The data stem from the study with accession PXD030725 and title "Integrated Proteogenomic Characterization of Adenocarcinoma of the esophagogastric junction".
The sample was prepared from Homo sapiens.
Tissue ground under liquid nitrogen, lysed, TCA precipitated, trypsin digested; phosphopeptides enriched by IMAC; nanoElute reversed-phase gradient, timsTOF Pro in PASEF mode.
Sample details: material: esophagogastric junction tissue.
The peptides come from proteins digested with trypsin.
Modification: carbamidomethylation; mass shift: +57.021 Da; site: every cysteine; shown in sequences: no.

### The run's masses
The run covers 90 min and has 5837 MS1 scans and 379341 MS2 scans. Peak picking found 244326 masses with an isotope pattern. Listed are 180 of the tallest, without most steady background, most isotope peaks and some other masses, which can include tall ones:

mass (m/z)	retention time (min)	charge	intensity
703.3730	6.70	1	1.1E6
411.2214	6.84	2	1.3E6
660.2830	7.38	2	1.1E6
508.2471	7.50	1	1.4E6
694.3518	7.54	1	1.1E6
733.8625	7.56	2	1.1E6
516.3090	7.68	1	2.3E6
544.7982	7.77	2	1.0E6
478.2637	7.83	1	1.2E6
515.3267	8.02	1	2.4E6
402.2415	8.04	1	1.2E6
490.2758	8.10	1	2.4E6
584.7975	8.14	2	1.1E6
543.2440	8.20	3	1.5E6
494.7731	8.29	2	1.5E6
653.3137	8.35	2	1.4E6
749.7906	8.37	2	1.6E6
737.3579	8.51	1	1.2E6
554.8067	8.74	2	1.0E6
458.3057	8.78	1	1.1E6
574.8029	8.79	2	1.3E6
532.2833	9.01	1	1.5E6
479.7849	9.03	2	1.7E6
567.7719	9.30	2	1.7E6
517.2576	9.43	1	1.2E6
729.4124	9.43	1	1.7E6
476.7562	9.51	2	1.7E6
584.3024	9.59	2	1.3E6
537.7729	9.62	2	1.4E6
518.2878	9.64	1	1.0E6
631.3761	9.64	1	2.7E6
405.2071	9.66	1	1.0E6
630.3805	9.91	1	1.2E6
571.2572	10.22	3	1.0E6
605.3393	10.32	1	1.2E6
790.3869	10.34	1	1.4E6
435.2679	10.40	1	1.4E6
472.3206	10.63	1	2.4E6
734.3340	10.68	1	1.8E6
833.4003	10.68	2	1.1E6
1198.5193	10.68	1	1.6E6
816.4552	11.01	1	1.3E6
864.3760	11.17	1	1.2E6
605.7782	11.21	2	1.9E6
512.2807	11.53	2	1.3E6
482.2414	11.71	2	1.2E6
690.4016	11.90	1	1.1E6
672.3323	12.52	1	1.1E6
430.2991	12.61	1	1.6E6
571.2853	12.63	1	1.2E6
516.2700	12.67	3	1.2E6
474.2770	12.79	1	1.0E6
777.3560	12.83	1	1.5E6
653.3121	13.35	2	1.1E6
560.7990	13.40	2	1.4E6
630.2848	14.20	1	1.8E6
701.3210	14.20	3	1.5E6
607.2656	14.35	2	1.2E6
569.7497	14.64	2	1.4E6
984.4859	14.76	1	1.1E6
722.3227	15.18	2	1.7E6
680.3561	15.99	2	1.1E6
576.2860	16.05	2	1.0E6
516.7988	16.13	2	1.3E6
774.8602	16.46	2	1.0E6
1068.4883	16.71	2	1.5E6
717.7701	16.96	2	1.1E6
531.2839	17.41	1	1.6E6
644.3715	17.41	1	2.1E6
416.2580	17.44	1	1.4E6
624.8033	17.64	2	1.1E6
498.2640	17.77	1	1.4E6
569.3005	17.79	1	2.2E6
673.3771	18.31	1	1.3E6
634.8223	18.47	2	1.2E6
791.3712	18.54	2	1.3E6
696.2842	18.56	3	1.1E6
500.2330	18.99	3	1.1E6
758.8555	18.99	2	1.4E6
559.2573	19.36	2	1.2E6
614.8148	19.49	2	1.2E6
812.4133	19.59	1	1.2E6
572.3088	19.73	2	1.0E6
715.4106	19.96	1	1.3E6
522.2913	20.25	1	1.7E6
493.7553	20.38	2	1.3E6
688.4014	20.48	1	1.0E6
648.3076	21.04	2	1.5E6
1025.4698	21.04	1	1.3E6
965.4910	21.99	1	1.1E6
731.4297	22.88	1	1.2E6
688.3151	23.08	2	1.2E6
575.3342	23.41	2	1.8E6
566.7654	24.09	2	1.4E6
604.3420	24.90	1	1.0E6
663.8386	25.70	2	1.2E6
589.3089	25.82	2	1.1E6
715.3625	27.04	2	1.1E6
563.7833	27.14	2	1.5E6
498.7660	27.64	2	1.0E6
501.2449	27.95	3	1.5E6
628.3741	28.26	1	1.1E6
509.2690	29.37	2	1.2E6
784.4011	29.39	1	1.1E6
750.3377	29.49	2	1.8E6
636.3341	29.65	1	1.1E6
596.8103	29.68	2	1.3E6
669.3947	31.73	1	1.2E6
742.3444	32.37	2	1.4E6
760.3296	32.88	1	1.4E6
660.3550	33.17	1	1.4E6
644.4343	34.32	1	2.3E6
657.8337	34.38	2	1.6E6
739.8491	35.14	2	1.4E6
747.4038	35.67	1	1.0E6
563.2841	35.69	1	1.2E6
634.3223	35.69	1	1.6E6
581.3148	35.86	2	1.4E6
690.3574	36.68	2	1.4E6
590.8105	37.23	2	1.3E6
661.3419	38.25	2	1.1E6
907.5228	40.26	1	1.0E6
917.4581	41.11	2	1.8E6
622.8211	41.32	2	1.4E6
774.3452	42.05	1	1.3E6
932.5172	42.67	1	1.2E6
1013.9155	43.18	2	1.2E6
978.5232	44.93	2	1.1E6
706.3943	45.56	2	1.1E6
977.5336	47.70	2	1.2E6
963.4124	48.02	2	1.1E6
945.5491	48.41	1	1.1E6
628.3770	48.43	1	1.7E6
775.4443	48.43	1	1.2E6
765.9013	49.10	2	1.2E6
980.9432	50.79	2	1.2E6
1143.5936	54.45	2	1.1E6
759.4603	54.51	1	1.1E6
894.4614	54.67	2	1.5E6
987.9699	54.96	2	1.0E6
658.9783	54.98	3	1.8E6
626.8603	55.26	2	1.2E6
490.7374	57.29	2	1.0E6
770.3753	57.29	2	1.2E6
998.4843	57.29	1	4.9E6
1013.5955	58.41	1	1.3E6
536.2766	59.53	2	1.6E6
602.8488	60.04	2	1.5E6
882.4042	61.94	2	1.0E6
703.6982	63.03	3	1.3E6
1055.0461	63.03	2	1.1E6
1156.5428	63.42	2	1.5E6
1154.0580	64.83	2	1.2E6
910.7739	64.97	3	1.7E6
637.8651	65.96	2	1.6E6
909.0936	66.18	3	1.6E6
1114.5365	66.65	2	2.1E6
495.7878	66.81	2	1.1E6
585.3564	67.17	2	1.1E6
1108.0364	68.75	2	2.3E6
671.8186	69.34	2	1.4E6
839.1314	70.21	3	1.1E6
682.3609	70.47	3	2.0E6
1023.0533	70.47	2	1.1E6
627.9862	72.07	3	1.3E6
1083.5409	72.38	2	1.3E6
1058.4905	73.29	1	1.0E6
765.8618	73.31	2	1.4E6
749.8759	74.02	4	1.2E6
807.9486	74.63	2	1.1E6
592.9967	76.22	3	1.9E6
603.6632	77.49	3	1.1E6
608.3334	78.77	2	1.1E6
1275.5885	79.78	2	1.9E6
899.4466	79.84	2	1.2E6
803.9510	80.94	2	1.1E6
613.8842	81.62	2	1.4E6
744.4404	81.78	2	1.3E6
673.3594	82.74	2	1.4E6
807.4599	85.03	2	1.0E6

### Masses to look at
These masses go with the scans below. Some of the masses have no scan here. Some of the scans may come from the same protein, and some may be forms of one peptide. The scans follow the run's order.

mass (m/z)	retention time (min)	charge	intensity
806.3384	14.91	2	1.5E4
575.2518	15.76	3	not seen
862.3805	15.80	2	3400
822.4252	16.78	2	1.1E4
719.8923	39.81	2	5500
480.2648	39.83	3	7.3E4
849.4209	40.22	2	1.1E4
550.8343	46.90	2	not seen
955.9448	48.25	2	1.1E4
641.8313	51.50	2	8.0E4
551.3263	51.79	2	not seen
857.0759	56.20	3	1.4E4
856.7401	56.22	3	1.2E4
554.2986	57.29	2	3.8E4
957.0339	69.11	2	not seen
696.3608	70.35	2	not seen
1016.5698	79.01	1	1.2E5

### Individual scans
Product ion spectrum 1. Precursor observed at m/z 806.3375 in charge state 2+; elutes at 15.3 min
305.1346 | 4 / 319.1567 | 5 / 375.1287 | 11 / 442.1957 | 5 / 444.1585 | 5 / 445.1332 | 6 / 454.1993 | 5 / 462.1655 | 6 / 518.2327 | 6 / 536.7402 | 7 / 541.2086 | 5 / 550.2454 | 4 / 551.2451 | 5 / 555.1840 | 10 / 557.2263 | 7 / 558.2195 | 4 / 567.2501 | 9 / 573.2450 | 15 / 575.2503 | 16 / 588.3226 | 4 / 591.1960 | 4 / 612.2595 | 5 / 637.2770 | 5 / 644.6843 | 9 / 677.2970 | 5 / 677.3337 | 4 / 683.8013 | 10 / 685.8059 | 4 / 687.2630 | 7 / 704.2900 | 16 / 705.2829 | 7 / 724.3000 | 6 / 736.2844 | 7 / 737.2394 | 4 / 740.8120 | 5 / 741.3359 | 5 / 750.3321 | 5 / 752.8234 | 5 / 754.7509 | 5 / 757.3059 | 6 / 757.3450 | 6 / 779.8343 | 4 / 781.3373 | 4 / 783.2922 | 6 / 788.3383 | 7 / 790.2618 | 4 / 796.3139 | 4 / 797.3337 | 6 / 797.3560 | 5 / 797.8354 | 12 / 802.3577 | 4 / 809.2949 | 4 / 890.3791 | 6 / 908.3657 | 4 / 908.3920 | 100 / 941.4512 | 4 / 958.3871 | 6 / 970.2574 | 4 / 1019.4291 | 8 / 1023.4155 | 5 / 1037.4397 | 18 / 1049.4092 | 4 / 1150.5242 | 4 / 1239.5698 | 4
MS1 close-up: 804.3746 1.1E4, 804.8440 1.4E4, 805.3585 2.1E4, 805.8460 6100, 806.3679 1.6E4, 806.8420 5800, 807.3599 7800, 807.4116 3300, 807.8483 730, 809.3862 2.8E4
Best match: MNESLEPSSSSGSN(deam)GK
Confidence: highly likely
Protein: Ras-related protein Rab-3D (RAB3D, O95716)
Fragment assignments:
908.3920 → y10
1037.4397 → y11
575.2503 → b5
704.2900 → b6
797.8354 → parent-NH3++
375.1287 → b3
683.8013 → y14++
567.2501 → y12-NH3++
1019.4291 → y11-H2O
687.2630 → b6-NH3
958.3871 → b9-NH3
462.1655 → b4
890.3791 → y10-H2O
445.1332 → b4-NH3
724.3000 → y8
797.3337 → parent-H2O++
444.1585 → b4-H2O
740.8120 → y15++
637.2770 → y7
319.1567 → y3
1150.5242 → y12
550.2454 → y6
558.2195 → b5-NH3

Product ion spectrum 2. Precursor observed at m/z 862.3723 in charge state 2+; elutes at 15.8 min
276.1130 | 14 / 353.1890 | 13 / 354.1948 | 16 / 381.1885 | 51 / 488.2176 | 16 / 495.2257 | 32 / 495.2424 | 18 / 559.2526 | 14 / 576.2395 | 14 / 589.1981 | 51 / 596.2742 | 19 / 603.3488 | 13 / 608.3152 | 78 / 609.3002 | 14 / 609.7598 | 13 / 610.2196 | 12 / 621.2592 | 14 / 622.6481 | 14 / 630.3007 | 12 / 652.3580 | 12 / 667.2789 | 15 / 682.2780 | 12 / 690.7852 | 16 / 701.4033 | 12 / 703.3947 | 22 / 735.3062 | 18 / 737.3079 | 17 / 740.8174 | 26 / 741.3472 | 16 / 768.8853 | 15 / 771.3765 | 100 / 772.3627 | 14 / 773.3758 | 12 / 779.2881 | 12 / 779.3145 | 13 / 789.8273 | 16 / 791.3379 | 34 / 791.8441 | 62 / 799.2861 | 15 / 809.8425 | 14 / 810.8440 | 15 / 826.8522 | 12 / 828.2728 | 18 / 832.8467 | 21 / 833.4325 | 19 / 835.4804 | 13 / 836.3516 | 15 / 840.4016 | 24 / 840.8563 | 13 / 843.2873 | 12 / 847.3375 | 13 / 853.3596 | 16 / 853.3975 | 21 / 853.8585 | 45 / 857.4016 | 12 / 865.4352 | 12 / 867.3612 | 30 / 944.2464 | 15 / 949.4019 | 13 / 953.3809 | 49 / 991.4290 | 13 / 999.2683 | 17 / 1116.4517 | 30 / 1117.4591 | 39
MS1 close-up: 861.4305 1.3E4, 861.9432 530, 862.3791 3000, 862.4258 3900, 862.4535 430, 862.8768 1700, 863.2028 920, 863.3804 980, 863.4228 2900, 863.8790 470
Best match: AATHNLYSMNDCAQK
Confidence: almost certain
Protein: N-terminal kinase-like protein (SCYL1, Q96KG9)
Fragment assignments:
771.3765 → b7
608.3152 → b6
791.8441 → y13++ M+1
381.1885 → b4
953.3809 → y8
853.8585 → parent-NH3++
1117.4591 → y9 M+1
791.3379 → y13++
495.2257 → b5
1116.4517 → y9
740.8174 → y12++
840.4016 → b8-H2O
735.3062 → y6
853.3596 → parent-H2O++
621.2592 → y5
609.7598 → b11++
353.1890 → a4
826.8522 → y14++

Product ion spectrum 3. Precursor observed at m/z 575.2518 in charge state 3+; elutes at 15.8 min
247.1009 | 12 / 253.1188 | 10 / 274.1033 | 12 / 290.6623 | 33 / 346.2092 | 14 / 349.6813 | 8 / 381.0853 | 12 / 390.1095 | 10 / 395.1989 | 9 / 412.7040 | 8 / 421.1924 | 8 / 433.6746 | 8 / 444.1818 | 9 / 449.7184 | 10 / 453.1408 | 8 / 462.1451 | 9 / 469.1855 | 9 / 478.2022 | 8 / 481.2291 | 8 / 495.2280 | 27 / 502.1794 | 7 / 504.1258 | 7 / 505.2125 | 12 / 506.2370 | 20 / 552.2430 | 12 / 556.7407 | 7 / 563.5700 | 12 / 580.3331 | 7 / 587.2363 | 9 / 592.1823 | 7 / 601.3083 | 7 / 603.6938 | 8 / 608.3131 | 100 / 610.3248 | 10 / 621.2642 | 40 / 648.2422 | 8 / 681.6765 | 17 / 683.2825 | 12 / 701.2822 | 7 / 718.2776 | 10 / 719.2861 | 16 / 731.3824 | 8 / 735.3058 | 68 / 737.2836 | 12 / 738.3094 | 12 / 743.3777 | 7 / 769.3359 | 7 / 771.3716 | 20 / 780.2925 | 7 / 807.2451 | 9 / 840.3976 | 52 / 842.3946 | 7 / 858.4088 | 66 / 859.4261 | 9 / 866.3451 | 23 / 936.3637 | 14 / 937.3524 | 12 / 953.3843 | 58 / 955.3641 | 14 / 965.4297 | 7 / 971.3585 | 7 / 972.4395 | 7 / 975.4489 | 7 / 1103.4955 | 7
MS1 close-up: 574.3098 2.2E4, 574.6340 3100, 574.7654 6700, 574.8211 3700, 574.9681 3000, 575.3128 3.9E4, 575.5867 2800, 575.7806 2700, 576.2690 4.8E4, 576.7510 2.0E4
Same neutral mass as scan 2, at another charge and at about the same time. Shared peaks include scan 2's b5, b6, b7, y5, y6 and y8.
Best match: AATHNLYSMNDCAQK
Confidence: almost certain
Protein: N-terminal kinase-like protein (SCYL1, Q96KG9)
Fragment assignments:
608.3131 → b6
735.3058 → y6
858.4088 → b8
953.3843 → y8
840.3976 → b8-H2O
621.2642 → y5
495.2280 → b5
866.3451 → y7
771.3716 → b7
506.2370 → y4
936.3637 → y8-NH3
346.2092 → y3
552.2430 → b10++
718.2776 → y6-NH3
478.2022 → b5-NH3
421.1924 → b8-NH3++
433.6746 → y7++
1103.4955 → b10
743.3777 → a7

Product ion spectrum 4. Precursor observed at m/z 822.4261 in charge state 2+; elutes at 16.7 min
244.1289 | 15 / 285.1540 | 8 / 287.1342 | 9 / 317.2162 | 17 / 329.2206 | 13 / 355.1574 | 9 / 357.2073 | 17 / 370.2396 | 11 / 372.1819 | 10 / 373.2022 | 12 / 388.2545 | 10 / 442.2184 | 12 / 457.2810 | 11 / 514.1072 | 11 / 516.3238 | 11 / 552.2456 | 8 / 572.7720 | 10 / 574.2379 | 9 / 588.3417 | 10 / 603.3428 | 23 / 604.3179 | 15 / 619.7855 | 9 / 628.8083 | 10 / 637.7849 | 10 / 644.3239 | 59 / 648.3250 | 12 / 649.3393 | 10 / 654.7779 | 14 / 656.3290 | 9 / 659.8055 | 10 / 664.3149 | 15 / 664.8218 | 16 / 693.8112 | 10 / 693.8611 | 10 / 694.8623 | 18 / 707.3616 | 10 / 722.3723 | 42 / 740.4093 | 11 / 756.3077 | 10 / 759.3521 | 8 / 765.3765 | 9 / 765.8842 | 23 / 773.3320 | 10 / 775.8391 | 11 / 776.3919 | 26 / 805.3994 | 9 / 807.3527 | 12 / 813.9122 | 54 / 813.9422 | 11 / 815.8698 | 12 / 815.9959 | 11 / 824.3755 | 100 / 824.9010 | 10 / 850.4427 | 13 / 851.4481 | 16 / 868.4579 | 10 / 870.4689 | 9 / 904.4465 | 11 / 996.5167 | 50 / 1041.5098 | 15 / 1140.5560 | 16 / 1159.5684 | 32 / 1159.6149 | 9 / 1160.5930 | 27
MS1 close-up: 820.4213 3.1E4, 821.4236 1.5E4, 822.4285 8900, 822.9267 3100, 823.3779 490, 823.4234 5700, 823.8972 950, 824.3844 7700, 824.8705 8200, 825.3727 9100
Best match: LSGVQYQQHSQALGK
Confidence: almost certain
Protein: Appetite-regulating hormone (GHRL, Q9UBU3)
Fragment assignments:
644.3239 → y11++
813.9122 → parent-NH3++
996.5167 → y9
722.3723 → y13++
1159.5684 → y10
776.3919 → b7
603.3428 → y6
765.8842 → y14++
317.2162 → y3
357.2073 → b4
851.4481 → y8-NH3
664.8218 → b12++ M+1
244.1289 → int SGV
1041.5098 → b9
664.3149 → b12++
850.4427 → y8-H2O
648.3250 → b6
740.4093 → y7
904.4465 → b8
516.3238 → y5
868.4579 → y8
628.8083 → b11++
388.2545 → y4
693.8611 → y12++
287.1342 → int SQA
285.1540 → int GVQ
759.3521 → b7-NH3

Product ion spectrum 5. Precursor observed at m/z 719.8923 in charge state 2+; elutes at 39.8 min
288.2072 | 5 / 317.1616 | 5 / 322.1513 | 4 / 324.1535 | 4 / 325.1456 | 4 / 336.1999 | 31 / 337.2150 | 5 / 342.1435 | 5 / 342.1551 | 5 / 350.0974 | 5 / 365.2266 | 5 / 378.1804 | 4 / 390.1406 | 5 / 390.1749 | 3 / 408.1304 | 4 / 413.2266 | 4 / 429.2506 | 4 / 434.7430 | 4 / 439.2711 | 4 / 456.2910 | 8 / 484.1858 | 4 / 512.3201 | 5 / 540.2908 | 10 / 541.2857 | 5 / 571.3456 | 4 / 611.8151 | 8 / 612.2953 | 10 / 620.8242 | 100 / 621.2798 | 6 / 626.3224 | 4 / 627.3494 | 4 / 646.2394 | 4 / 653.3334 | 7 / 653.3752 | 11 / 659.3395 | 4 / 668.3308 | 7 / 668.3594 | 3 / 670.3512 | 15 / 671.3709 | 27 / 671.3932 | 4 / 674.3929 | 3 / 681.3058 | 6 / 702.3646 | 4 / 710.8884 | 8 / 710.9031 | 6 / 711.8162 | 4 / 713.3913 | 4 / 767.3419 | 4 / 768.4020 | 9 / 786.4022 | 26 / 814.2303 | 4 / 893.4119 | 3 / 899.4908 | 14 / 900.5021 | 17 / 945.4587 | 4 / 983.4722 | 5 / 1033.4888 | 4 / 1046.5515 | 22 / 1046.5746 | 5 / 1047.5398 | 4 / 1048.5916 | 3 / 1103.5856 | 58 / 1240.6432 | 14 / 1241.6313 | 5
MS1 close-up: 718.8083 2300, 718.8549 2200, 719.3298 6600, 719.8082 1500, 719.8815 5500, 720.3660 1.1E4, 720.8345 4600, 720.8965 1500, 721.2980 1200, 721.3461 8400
Best match: VVHGFLDTNPAIR
Confidence: almost certain
Protein: N-terminal kinase-like protein (SCYL1, Q96KG9)
Fragment assignments:
620.8242 → y11++
1103.5856 → y10
336.1999 → b3
786.4022 → y7
1046.5515 → y9
900.5021 → y8 M+1
670.3512 → y12++
899.4908 → y8
1240.6432 → y11
653.3752 → b6
540.2908 → b5
768.4020 → b7
611.8151 → y11-H2O++
710.8884 → parent-H2O++
456.2910 → y4
342.1551 → int HGF
288.2072 → y2
671.3932 → y6
439.2711 → y4-NH3

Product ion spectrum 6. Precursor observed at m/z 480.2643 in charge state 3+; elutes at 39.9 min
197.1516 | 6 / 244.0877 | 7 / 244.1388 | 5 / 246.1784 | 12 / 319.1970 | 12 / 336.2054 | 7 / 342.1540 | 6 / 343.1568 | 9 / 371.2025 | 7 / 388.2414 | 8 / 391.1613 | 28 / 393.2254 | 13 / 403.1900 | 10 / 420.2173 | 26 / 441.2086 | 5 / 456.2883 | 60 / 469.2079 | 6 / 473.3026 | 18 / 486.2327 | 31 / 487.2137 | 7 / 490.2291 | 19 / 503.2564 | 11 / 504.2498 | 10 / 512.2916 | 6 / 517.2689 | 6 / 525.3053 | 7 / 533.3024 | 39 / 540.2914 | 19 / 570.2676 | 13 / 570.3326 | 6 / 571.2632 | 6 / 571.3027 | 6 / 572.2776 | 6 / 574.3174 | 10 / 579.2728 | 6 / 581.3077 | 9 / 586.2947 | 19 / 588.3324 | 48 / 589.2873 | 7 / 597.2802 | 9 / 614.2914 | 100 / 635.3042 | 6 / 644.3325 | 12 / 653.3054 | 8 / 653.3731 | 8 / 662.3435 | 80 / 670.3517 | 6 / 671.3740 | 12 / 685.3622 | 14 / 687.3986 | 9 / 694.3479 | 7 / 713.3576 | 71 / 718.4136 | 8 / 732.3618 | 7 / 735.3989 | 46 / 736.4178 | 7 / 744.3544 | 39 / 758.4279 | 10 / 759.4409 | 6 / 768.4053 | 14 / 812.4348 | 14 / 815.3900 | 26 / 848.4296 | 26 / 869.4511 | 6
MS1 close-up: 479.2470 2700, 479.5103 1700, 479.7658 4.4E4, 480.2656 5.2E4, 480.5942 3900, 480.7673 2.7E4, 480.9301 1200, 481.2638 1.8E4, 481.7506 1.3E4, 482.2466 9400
Same neutral mass as scan 5, in a different charge state and at about the same time. Recurring here: that scan's b3, b5, b6, b7, y4 and y12++.
Best match: VVHGFLDTNPAIR
Confidence: highly likely
Protein: N-terminal kinase-like protein (SCYL1, Q96KG9)
Fragment assignments:
456.2883 → y4
540.2914 → b5
768.4053 → b7
393.2254 → b4
671.3740 → y6
653.3731 → b6
336.2054 → b3
570.3326 → y5
670.3517 → y12++
869.4511 → b8

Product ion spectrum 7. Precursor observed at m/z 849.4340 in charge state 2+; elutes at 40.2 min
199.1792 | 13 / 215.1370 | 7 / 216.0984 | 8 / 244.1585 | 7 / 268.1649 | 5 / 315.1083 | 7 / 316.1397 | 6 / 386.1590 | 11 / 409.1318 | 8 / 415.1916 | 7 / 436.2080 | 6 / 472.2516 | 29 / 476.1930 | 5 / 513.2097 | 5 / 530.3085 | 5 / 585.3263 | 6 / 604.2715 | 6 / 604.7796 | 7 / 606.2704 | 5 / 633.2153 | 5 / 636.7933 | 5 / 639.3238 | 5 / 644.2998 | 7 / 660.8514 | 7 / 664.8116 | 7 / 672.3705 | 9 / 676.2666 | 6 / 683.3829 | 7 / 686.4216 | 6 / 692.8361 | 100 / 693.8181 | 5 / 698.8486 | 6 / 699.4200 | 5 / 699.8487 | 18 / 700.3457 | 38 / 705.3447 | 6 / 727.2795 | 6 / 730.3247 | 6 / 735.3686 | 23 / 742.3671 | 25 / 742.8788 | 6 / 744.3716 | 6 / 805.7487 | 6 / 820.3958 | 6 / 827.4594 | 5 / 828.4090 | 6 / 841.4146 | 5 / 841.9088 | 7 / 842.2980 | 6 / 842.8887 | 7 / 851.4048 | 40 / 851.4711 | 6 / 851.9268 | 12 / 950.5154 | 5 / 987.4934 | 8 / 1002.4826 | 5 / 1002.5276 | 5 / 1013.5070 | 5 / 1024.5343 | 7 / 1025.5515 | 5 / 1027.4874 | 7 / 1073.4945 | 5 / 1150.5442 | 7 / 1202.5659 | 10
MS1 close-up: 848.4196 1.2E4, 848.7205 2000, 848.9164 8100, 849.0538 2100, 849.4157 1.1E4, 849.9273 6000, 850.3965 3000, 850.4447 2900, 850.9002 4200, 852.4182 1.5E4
Best match: TLVPHYCELVGANPK
Confidence: almost certain
Protein: N-terminal kinase-like protein (SCYL1, Q96KG9)
Fragment assignments:
692.8361 → y12++
742.3671 → y13++
987.4934 → y9
644.2998 → y11++
1150.5442 → y10
215.1370 → b2
585.3263 → y6
436.2080 → b7++
530.3085 → b5-H2O
827.4594 → y8

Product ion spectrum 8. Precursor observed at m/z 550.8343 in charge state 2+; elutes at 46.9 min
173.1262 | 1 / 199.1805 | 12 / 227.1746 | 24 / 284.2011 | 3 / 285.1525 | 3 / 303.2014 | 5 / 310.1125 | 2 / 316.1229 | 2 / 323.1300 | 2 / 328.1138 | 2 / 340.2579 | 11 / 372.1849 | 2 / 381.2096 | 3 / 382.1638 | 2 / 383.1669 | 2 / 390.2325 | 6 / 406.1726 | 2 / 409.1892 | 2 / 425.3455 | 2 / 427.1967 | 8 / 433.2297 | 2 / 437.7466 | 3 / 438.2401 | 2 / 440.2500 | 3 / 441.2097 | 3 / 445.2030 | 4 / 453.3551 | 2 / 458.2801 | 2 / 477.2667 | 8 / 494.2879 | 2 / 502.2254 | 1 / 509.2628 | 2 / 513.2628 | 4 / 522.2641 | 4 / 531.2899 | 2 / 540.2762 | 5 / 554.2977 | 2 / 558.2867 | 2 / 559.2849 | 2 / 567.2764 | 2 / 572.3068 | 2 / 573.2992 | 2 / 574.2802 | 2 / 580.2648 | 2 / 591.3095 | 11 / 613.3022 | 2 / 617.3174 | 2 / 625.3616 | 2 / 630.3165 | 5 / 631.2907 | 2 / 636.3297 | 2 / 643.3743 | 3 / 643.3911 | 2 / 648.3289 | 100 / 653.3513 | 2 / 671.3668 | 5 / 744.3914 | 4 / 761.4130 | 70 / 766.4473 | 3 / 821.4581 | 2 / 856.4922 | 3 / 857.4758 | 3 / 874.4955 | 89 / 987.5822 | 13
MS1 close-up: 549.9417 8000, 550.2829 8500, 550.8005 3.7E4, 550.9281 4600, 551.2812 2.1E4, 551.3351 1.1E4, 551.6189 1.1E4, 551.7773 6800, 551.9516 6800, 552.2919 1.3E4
Best match: LLIIGNSSVGK
Confidence: less likely
Competing matches: LLLIGNSSVGK - less likely; ILIIGNSSVGK - less likely
Mass alone cannot separate the I and L versions.
Protein: Ras-related protein Rab-3D (RAB3D, O95716) (or a close relative)
Fragment assignments (top candidate):
648.3289 → y7
874.4955 → y9
761.4130 → y8
227.1746 → b2
987.5822 → y10
199.1805 → a2
591.3095 → y6
340.2579 → b3
477.2667 → y5
390.2325 → y4
303.2014 → y3
630.3165 → y7-H2O
744.3914 → y8-NH3
856.4922 → y9-H2O
285.1525 → int IGN
857.4758 → y9-NH3
437.7466 → y9++
381.2096 → y8++
574.2802 → y6-NH3
494.2879 → y10++
573.2992 → y6-H2O
372.1849 → int IGNS

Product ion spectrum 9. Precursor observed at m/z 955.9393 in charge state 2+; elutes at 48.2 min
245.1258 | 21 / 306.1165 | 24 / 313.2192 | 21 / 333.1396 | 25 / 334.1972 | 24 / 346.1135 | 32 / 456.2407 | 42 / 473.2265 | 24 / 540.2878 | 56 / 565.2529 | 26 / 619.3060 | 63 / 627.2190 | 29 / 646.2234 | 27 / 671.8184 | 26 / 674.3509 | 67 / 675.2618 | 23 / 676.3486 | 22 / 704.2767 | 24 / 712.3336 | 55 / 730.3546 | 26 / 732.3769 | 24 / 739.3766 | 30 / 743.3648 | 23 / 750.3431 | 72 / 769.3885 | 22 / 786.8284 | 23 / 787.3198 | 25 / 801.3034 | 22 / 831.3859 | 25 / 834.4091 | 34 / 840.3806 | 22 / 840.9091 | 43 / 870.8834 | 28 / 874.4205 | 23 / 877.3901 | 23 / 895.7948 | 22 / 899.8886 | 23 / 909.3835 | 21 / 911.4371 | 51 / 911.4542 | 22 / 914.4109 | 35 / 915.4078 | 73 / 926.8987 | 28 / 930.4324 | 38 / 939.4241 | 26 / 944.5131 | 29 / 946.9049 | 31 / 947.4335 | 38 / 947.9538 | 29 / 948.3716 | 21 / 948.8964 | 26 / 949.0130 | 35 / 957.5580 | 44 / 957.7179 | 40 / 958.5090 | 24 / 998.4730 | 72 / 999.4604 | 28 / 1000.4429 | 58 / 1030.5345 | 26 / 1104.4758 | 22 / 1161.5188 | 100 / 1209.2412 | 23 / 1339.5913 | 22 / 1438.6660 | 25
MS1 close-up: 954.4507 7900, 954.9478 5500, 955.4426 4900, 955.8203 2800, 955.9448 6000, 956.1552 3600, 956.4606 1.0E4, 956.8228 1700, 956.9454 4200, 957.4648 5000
Best match: LGGLDYMYSAQGN(deam)GGGPPR
Confidence: almost certain
Protein: N-terminal kinase-like protein (SCYL1, Q96KG9)
Fragment assignments:
1161.5188 → y12
750.3431 → b7
998.4730 → y11
619.3060 → b6
1000.4429 → b9
540.2878 → y6
712.3336 → y8
911.4371 → y10
456.2407 → b5
947.4335 → parent-NH3++
870.8834 → y17++
840.3806 → y9

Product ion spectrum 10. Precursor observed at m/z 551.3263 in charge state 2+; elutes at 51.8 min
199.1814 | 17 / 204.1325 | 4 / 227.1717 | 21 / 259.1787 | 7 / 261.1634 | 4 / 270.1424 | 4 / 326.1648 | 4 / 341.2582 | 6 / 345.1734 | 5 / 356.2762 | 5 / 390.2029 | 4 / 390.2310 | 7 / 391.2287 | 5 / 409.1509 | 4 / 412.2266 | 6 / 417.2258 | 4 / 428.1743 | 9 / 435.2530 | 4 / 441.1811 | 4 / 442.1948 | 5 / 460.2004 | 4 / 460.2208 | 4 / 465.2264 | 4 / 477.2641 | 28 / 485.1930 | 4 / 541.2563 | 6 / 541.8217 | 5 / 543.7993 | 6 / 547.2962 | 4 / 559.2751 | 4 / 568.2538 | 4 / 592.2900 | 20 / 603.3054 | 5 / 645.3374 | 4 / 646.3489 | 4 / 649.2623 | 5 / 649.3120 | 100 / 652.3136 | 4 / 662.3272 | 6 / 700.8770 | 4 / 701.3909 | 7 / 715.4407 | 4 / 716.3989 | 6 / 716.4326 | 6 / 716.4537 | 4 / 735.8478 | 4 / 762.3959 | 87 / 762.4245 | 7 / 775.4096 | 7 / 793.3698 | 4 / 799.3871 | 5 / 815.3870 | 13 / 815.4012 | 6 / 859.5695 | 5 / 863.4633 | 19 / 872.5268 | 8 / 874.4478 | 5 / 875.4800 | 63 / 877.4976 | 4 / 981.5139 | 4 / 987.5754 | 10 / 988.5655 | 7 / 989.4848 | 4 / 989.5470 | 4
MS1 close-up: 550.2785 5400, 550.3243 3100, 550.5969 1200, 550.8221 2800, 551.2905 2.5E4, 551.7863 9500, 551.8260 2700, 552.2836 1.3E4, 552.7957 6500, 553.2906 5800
Best match: LLLIGN(deam)SSVGK
Confidence: about even
Competing matches: LLIIGN(deam)SSVGK - less likely; ILIIGN(deam)SSVGK - less likely
Mass alone cannot separate the I and L versions.
Protein: Ras-related protein Rab-3D (RAB3D, O95716) (or a close relative)
Fragment assignments (top candidate):
649.3120 → y7
762.3959 → y8
875.4800 → y9
477.2641 → y5
227.1717 → b2
592.2900 → y6
199.1814 → a2
390.2310 → y4
988.5655 → y10
204.1325 → y2

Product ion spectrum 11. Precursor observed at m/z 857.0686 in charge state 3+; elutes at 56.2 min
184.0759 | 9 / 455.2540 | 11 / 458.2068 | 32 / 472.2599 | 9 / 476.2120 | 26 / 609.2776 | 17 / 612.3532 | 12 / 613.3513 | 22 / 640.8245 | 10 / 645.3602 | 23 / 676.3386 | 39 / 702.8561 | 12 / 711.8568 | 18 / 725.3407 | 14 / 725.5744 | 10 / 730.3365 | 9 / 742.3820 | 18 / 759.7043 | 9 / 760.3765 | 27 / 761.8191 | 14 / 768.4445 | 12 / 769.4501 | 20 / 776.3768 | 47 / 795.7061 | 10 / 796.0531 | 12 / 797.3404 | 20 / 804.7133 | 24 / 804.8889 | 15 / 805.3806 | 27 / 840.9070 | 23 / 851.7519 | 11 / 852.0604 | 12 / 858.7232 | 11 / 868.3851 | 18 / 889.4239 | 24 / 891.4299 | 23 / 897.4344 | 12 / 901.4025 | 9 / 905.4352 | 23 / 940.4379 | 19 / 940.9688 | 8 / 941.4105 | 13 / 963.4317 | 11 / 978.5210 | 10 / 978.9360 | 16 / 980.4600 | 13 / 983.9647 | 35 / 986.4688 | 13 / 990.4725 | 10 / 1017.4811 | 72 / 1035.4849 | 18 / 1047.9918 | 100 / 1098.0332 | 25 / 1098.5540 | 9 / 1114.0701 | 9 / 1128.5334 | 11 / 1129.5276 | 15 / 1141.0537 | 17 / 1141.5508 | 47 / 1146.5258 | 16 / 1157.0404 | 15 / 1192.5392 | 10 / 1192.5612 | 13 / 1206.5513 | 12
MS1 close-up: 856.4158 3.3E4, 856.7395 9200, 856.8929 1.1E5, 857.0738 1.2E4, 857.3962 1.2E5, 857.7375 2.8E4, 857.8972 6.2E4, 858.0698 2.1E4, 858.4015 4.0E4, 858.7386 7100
Best match: ALAGWLRPEDGGQAEGAEDELEVR as its M+1 isotope
Confidence: about even
Protein: Appetite-regulating hormone (GHRL, Q9UBU3), if the peptide is right
Fragment assignments:
1017.4811 → y9
776.3768 → b15++
676.3386 → b13++
760.3765 → y6
889.4239 → y7
645.3602 → y5
613.3513 → b6 M+1
769.4501 → b7 M+1
711.8568 → b14++
1035.4849 → y19++
742.3820 → y6-H2O
609.2776 → y11++
978.9360 → y18++
1146.5258 → y10
1157.0404 → y21++
804.8889 → b16++
1192.5612 → y22++
768.4445 → b7
702.8561 → b14-H2O++
612.3532 → b6
1128.5334 → y20++
730.3365 → y14++

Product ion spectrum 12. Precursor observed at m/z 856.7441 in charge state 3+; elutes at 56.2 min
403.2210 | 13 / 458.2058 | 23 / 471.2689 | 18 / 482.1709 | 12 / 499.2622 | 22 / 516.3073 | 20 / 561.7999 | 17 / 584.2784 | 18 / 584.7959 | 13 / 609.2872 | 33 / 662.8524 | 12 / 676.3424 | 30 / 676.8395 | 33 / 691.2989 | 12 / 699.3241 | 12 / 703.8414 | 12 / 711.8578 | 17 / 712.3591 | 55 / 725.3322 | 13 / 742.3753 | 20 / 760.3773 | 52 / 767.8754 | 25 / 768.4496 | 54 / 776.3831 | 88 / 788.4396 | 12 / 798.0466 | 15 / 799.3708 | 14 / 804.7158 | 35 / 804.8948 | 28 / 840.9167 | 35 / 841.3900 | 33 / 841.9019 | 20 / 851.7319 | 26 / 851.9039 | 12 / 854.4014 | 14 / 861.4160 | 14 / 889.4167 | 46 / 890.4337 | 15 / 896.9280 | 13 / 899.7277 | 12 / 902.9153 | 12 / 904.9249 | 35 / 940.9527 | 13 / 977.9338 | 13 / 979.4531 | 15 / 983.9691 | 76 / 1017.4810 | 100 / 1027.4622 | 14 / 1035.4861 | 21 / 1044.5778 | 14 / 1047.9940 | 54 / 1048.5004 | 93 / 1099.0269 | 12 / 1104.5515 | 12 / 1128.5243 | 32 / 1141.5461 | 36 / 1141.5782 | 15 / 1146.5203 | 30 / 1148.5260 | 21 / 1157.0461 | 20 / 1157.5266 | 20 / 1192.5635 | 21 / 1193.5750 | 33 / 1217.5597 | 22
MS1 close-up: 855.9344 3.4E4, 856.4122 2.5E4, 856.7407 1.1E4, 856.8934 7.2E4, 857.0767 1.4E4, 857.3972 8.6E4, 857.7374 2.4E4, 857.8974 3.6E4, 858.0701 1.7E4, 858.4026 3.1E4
Best match: ALAGWLRPEDGGQAEGAEDELEVR
Confidence: almost certain
Protein: Appetite-regulating hormone (GHRL, Q9UBU3)
Fragment assignments:
1017.4810 → y9
776.3831 → b15++
768.4496 → b7
760.3773 → y6
889.4167 → y7
904.9249 → b18++
676.8395 → b13++ M+1
609.2872 → y11++
1128.5243 → y20++
1146.5203 → y10
676.3424 → b13++
804.8948 → b16++
767.8754 → b15-NH3++
499.2622 → b5
1217.5597 → y11
1035.4861 → y19++
1192.5635 → y22++
1148.5260 → y21-NH3++
516.3073 → y4
742.3753 → y6-H2O
1157.0461 → y21++
471.2689 → a5
711.8578 → b14++

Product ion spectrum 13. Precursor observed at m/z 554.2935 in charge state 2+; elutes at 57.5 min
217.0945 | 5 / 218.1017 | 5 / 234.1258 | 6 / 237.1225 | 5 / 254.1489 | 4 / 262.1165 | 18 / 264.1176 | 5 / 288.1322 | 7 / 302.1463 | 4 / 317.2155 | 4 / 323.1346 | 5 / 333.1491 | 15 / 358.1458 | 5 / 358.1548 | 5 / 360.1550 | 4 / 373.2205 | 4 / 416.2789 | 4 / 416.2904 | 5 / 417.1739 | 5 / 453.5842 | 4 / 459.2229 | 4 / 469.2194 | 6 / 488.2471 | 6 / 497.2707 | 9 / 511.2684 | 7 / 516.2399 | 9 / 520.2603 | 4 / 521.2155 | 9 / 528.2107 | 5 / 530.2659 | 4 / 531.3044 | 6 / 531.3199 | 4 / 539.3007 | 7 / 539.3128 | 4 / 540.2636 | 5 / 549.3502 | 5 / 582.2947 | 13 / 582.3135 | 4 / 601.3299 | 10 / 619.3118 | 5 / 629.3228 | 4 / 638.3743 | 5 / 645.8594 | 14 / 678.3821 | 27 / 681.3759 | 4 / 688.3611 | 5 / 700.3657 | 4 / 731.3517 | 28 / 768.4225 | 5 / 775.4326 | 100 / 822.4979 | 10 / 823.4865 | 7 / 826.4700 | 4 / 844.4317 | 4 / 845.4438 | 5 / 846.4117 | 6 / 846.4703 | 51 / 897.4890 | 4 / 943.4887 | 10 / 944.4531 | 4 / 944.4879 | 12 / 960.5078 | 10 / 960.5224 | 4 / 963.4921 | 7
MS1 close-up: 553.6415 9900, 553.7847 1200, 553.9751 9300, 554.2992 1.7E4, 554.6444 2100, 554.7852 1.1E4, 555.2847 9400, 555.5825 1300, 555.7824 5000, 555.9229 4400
Best match: FNAPFDVGIK
Confidence: almost certain
Protein: Appetite-regulating hormone (GHRL, Q9UBU3)
Fragment assignments:
775.4326 → y7
846.4703 → y8
678.3821 → y6
262.1165 → b2
333.1491 → b3
944.4879 → y9-NH3 M+1
943.4887 → y9-NH3
960.5078 → y9
516.2399 → int PFDVG
234.1258 → a2
416.2904 → y4
629.3228 → int PFDVGI
531.3199 → y5
360.1550 → int PFD
459.2229 → int PFDV
944.4531 → b9-NH3
317.2155 → y3

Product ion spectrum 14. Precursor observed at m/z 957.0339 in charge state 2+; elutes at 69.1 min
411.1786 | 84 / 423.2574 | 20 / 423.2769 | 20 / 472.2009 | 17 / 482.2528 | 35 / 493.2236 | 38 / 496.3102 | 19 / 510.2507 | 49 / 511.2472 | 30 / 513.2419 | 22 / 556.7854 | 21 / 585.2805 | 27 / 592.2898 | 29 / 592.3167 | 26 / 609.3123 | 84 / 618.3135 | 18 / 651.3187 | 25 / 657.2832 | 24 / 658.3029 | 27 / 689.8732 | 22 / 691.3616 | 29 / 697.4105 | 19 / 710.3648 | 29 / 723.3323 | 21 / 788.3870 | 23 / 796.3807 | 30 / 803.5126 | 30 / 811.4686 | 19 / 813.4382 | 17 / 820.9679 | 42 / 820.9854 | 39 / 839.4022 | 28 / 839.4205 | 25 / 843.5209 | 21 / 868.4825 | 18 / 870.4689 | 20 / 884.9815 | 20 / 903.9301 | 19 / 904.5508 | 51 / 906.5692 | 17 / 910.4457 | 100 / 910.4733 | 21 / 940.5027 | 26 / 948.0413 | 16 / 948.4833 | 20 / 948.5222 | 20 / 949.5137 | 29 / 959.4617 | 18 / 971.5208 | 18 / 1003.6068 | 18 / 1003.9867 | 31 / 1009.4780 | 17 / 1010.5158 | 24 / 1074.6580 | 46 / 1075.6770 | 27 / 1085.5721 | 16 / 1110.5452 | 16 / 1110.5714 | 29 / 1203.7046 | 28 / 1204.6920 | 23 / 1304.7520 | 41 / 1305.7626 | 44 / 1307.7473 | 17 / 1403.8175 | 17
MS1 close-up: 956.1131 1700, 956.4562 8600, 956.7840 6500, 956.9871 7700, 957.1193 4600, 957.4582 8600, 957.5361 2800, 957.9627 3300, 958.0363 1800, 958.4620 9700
Best match: CLHVVTEAVTPLGIYLK
Confidence: almost certain
Protein: N-terminal kinase-like protein (SCYL1, Q96KG9)
Fragment assignments:
910.4457 → b8
411.1786 → b3
609.3123 → b5
904.5508 → y8
510.2507 → b4
1074.6580 → y10
1305.7626 → y12 M+1
1304.7520 → y12
482.2528 → a4
803.5126 → y7
710.3648 → b6
1110.5714 → b10
1203.7046 → y11
839.4022 → b7
948.5222 → parent-NH3++
423.2574 → y3
811.4686 → y15-H2O++
1003.6068 → y9
1403.8175 → y13
948.0413 → parent-H2O++

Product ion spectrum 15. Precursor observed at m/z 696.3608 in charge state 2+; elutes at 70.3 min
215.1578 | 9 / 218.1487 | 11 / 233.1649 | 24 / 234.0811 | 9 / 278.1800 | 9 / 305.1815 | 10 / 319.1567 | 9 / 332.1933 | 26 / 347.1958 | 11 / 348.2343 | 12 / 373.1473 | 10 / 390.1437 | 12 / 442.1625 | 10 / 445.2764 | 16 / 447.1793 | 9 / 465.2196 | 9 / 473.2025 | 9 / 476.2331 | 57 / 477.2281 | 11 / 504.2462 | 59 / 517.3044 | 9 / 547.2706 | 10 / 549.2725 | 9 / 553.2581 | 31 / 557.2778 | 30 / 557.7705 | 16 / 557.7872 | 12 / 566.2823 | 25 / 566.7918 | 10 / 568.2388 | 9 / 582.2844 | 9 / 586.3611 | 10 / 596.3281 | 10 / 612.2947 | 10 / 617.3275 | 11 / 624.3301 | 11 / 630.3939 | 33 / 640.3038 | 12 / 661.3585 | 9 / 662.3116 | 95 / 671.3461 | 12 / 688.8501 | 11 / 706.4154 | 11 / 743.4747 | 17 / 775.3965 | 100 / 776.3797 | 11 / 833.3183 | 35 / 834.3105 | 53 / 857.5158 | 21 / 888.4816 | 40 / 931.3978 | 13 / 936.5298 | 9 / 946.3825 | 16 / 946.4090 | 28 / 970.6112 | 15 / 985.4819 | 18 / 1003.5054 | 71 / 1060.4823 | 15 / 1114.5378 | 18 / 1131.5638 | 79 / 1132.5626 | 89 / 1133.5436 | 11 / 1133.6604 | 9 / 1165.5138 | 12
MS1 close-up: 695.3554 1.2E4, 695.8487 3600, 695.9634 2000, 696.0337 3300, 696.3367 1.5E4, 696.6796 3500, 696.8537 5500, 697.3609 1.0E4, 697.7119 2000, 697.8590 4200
Best match: FLQDILWEEAK
Confidence: almost certain
Protein: Appetite-regulating hormone (GHRL, Q9UBU3)
Fragment assignments:
775.3965 → y6
662.3116 → y5
1132.5626 → y9 M+1
1131.5638 → y9
1003.5054 → y8
504.2462 → b4
476.2331 → y4
888.4816 → y7
557.2778 → y9-H2O++
566.2823 → y9++
233.1649 → a2
1114.5378 → y9-NH3
557.7705 → y9-NH3++
218.1487 → y2
617.3275 → b5

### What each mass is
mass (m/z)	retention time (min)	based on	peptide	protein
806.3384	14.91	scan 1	MNESLEPSSSSGSN(deam)GK	RAB3D
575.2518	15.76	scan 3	AATHNLYSMNDCAQK	SCYL1
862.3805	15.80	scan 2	AATHNLYSMNDCAQK	SCYL1
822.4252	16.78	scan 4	LSGVQYQQHSQALGK	GHRL
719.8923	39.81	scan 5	VVHGFLDTNPAIR	SCYL1
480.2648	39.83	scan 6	VVHGFLDTNPAIR	SCYL1
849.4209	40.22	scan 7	TLVPHYCELVGANPK	SCYL1
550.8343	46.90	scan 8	LLIIGNSSVGK (I or L uncertain)	RAB3D (or a close relative)
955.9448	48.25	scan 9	LGGLDYMYSAQGN(deam)GGGPPR	SCYL1
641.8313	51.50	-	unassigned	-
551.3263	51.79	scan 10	LLLIGN(deam)SSVGK (I or L uncertain)	RAB3D (or a close relative)
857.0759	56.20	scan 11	ALAGWLRPEDGGQAEGAEDELEVR as its M+1 isotope (only a guess)	GHRL, if the peptide is right
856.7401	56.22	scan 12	ALAGWLRPEDGGQAEGAEDELEVR	GHRL
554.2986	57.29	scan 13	FNAPFDVGIK	GHRL
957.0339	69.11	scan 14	CLHVVTEAVTPLGIYLK	SCYL1
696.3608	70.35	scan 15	FLQDILWEEAK	GHRL
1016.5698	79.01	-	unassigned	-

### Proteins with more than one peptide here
- Scans 1, 8 and 10: 3 peptides of Ras-related protein Rab-3D (RAB3D, O95716). These scans cover residues 25-35 and 187-202 of its 219 residues. 2 of the peptides could also come from a close relative.
- Scans 2, 3, 5, 6, 7, 9 and 14: 5 peptides of N-terminal kinase-like protein (SCYL1, Q96KG9). These scans cover residues 88-104, 157-175, 235-249, 393-405 and 492-506 of its 808 residues.
- Scans 4, 12, 13 and 15: 4 peptides of Appetite-regulating hormone (GHRL, Q9UBU3). These scans cover residues 52-111 of its 117 residues. Scan 11 may belong here too.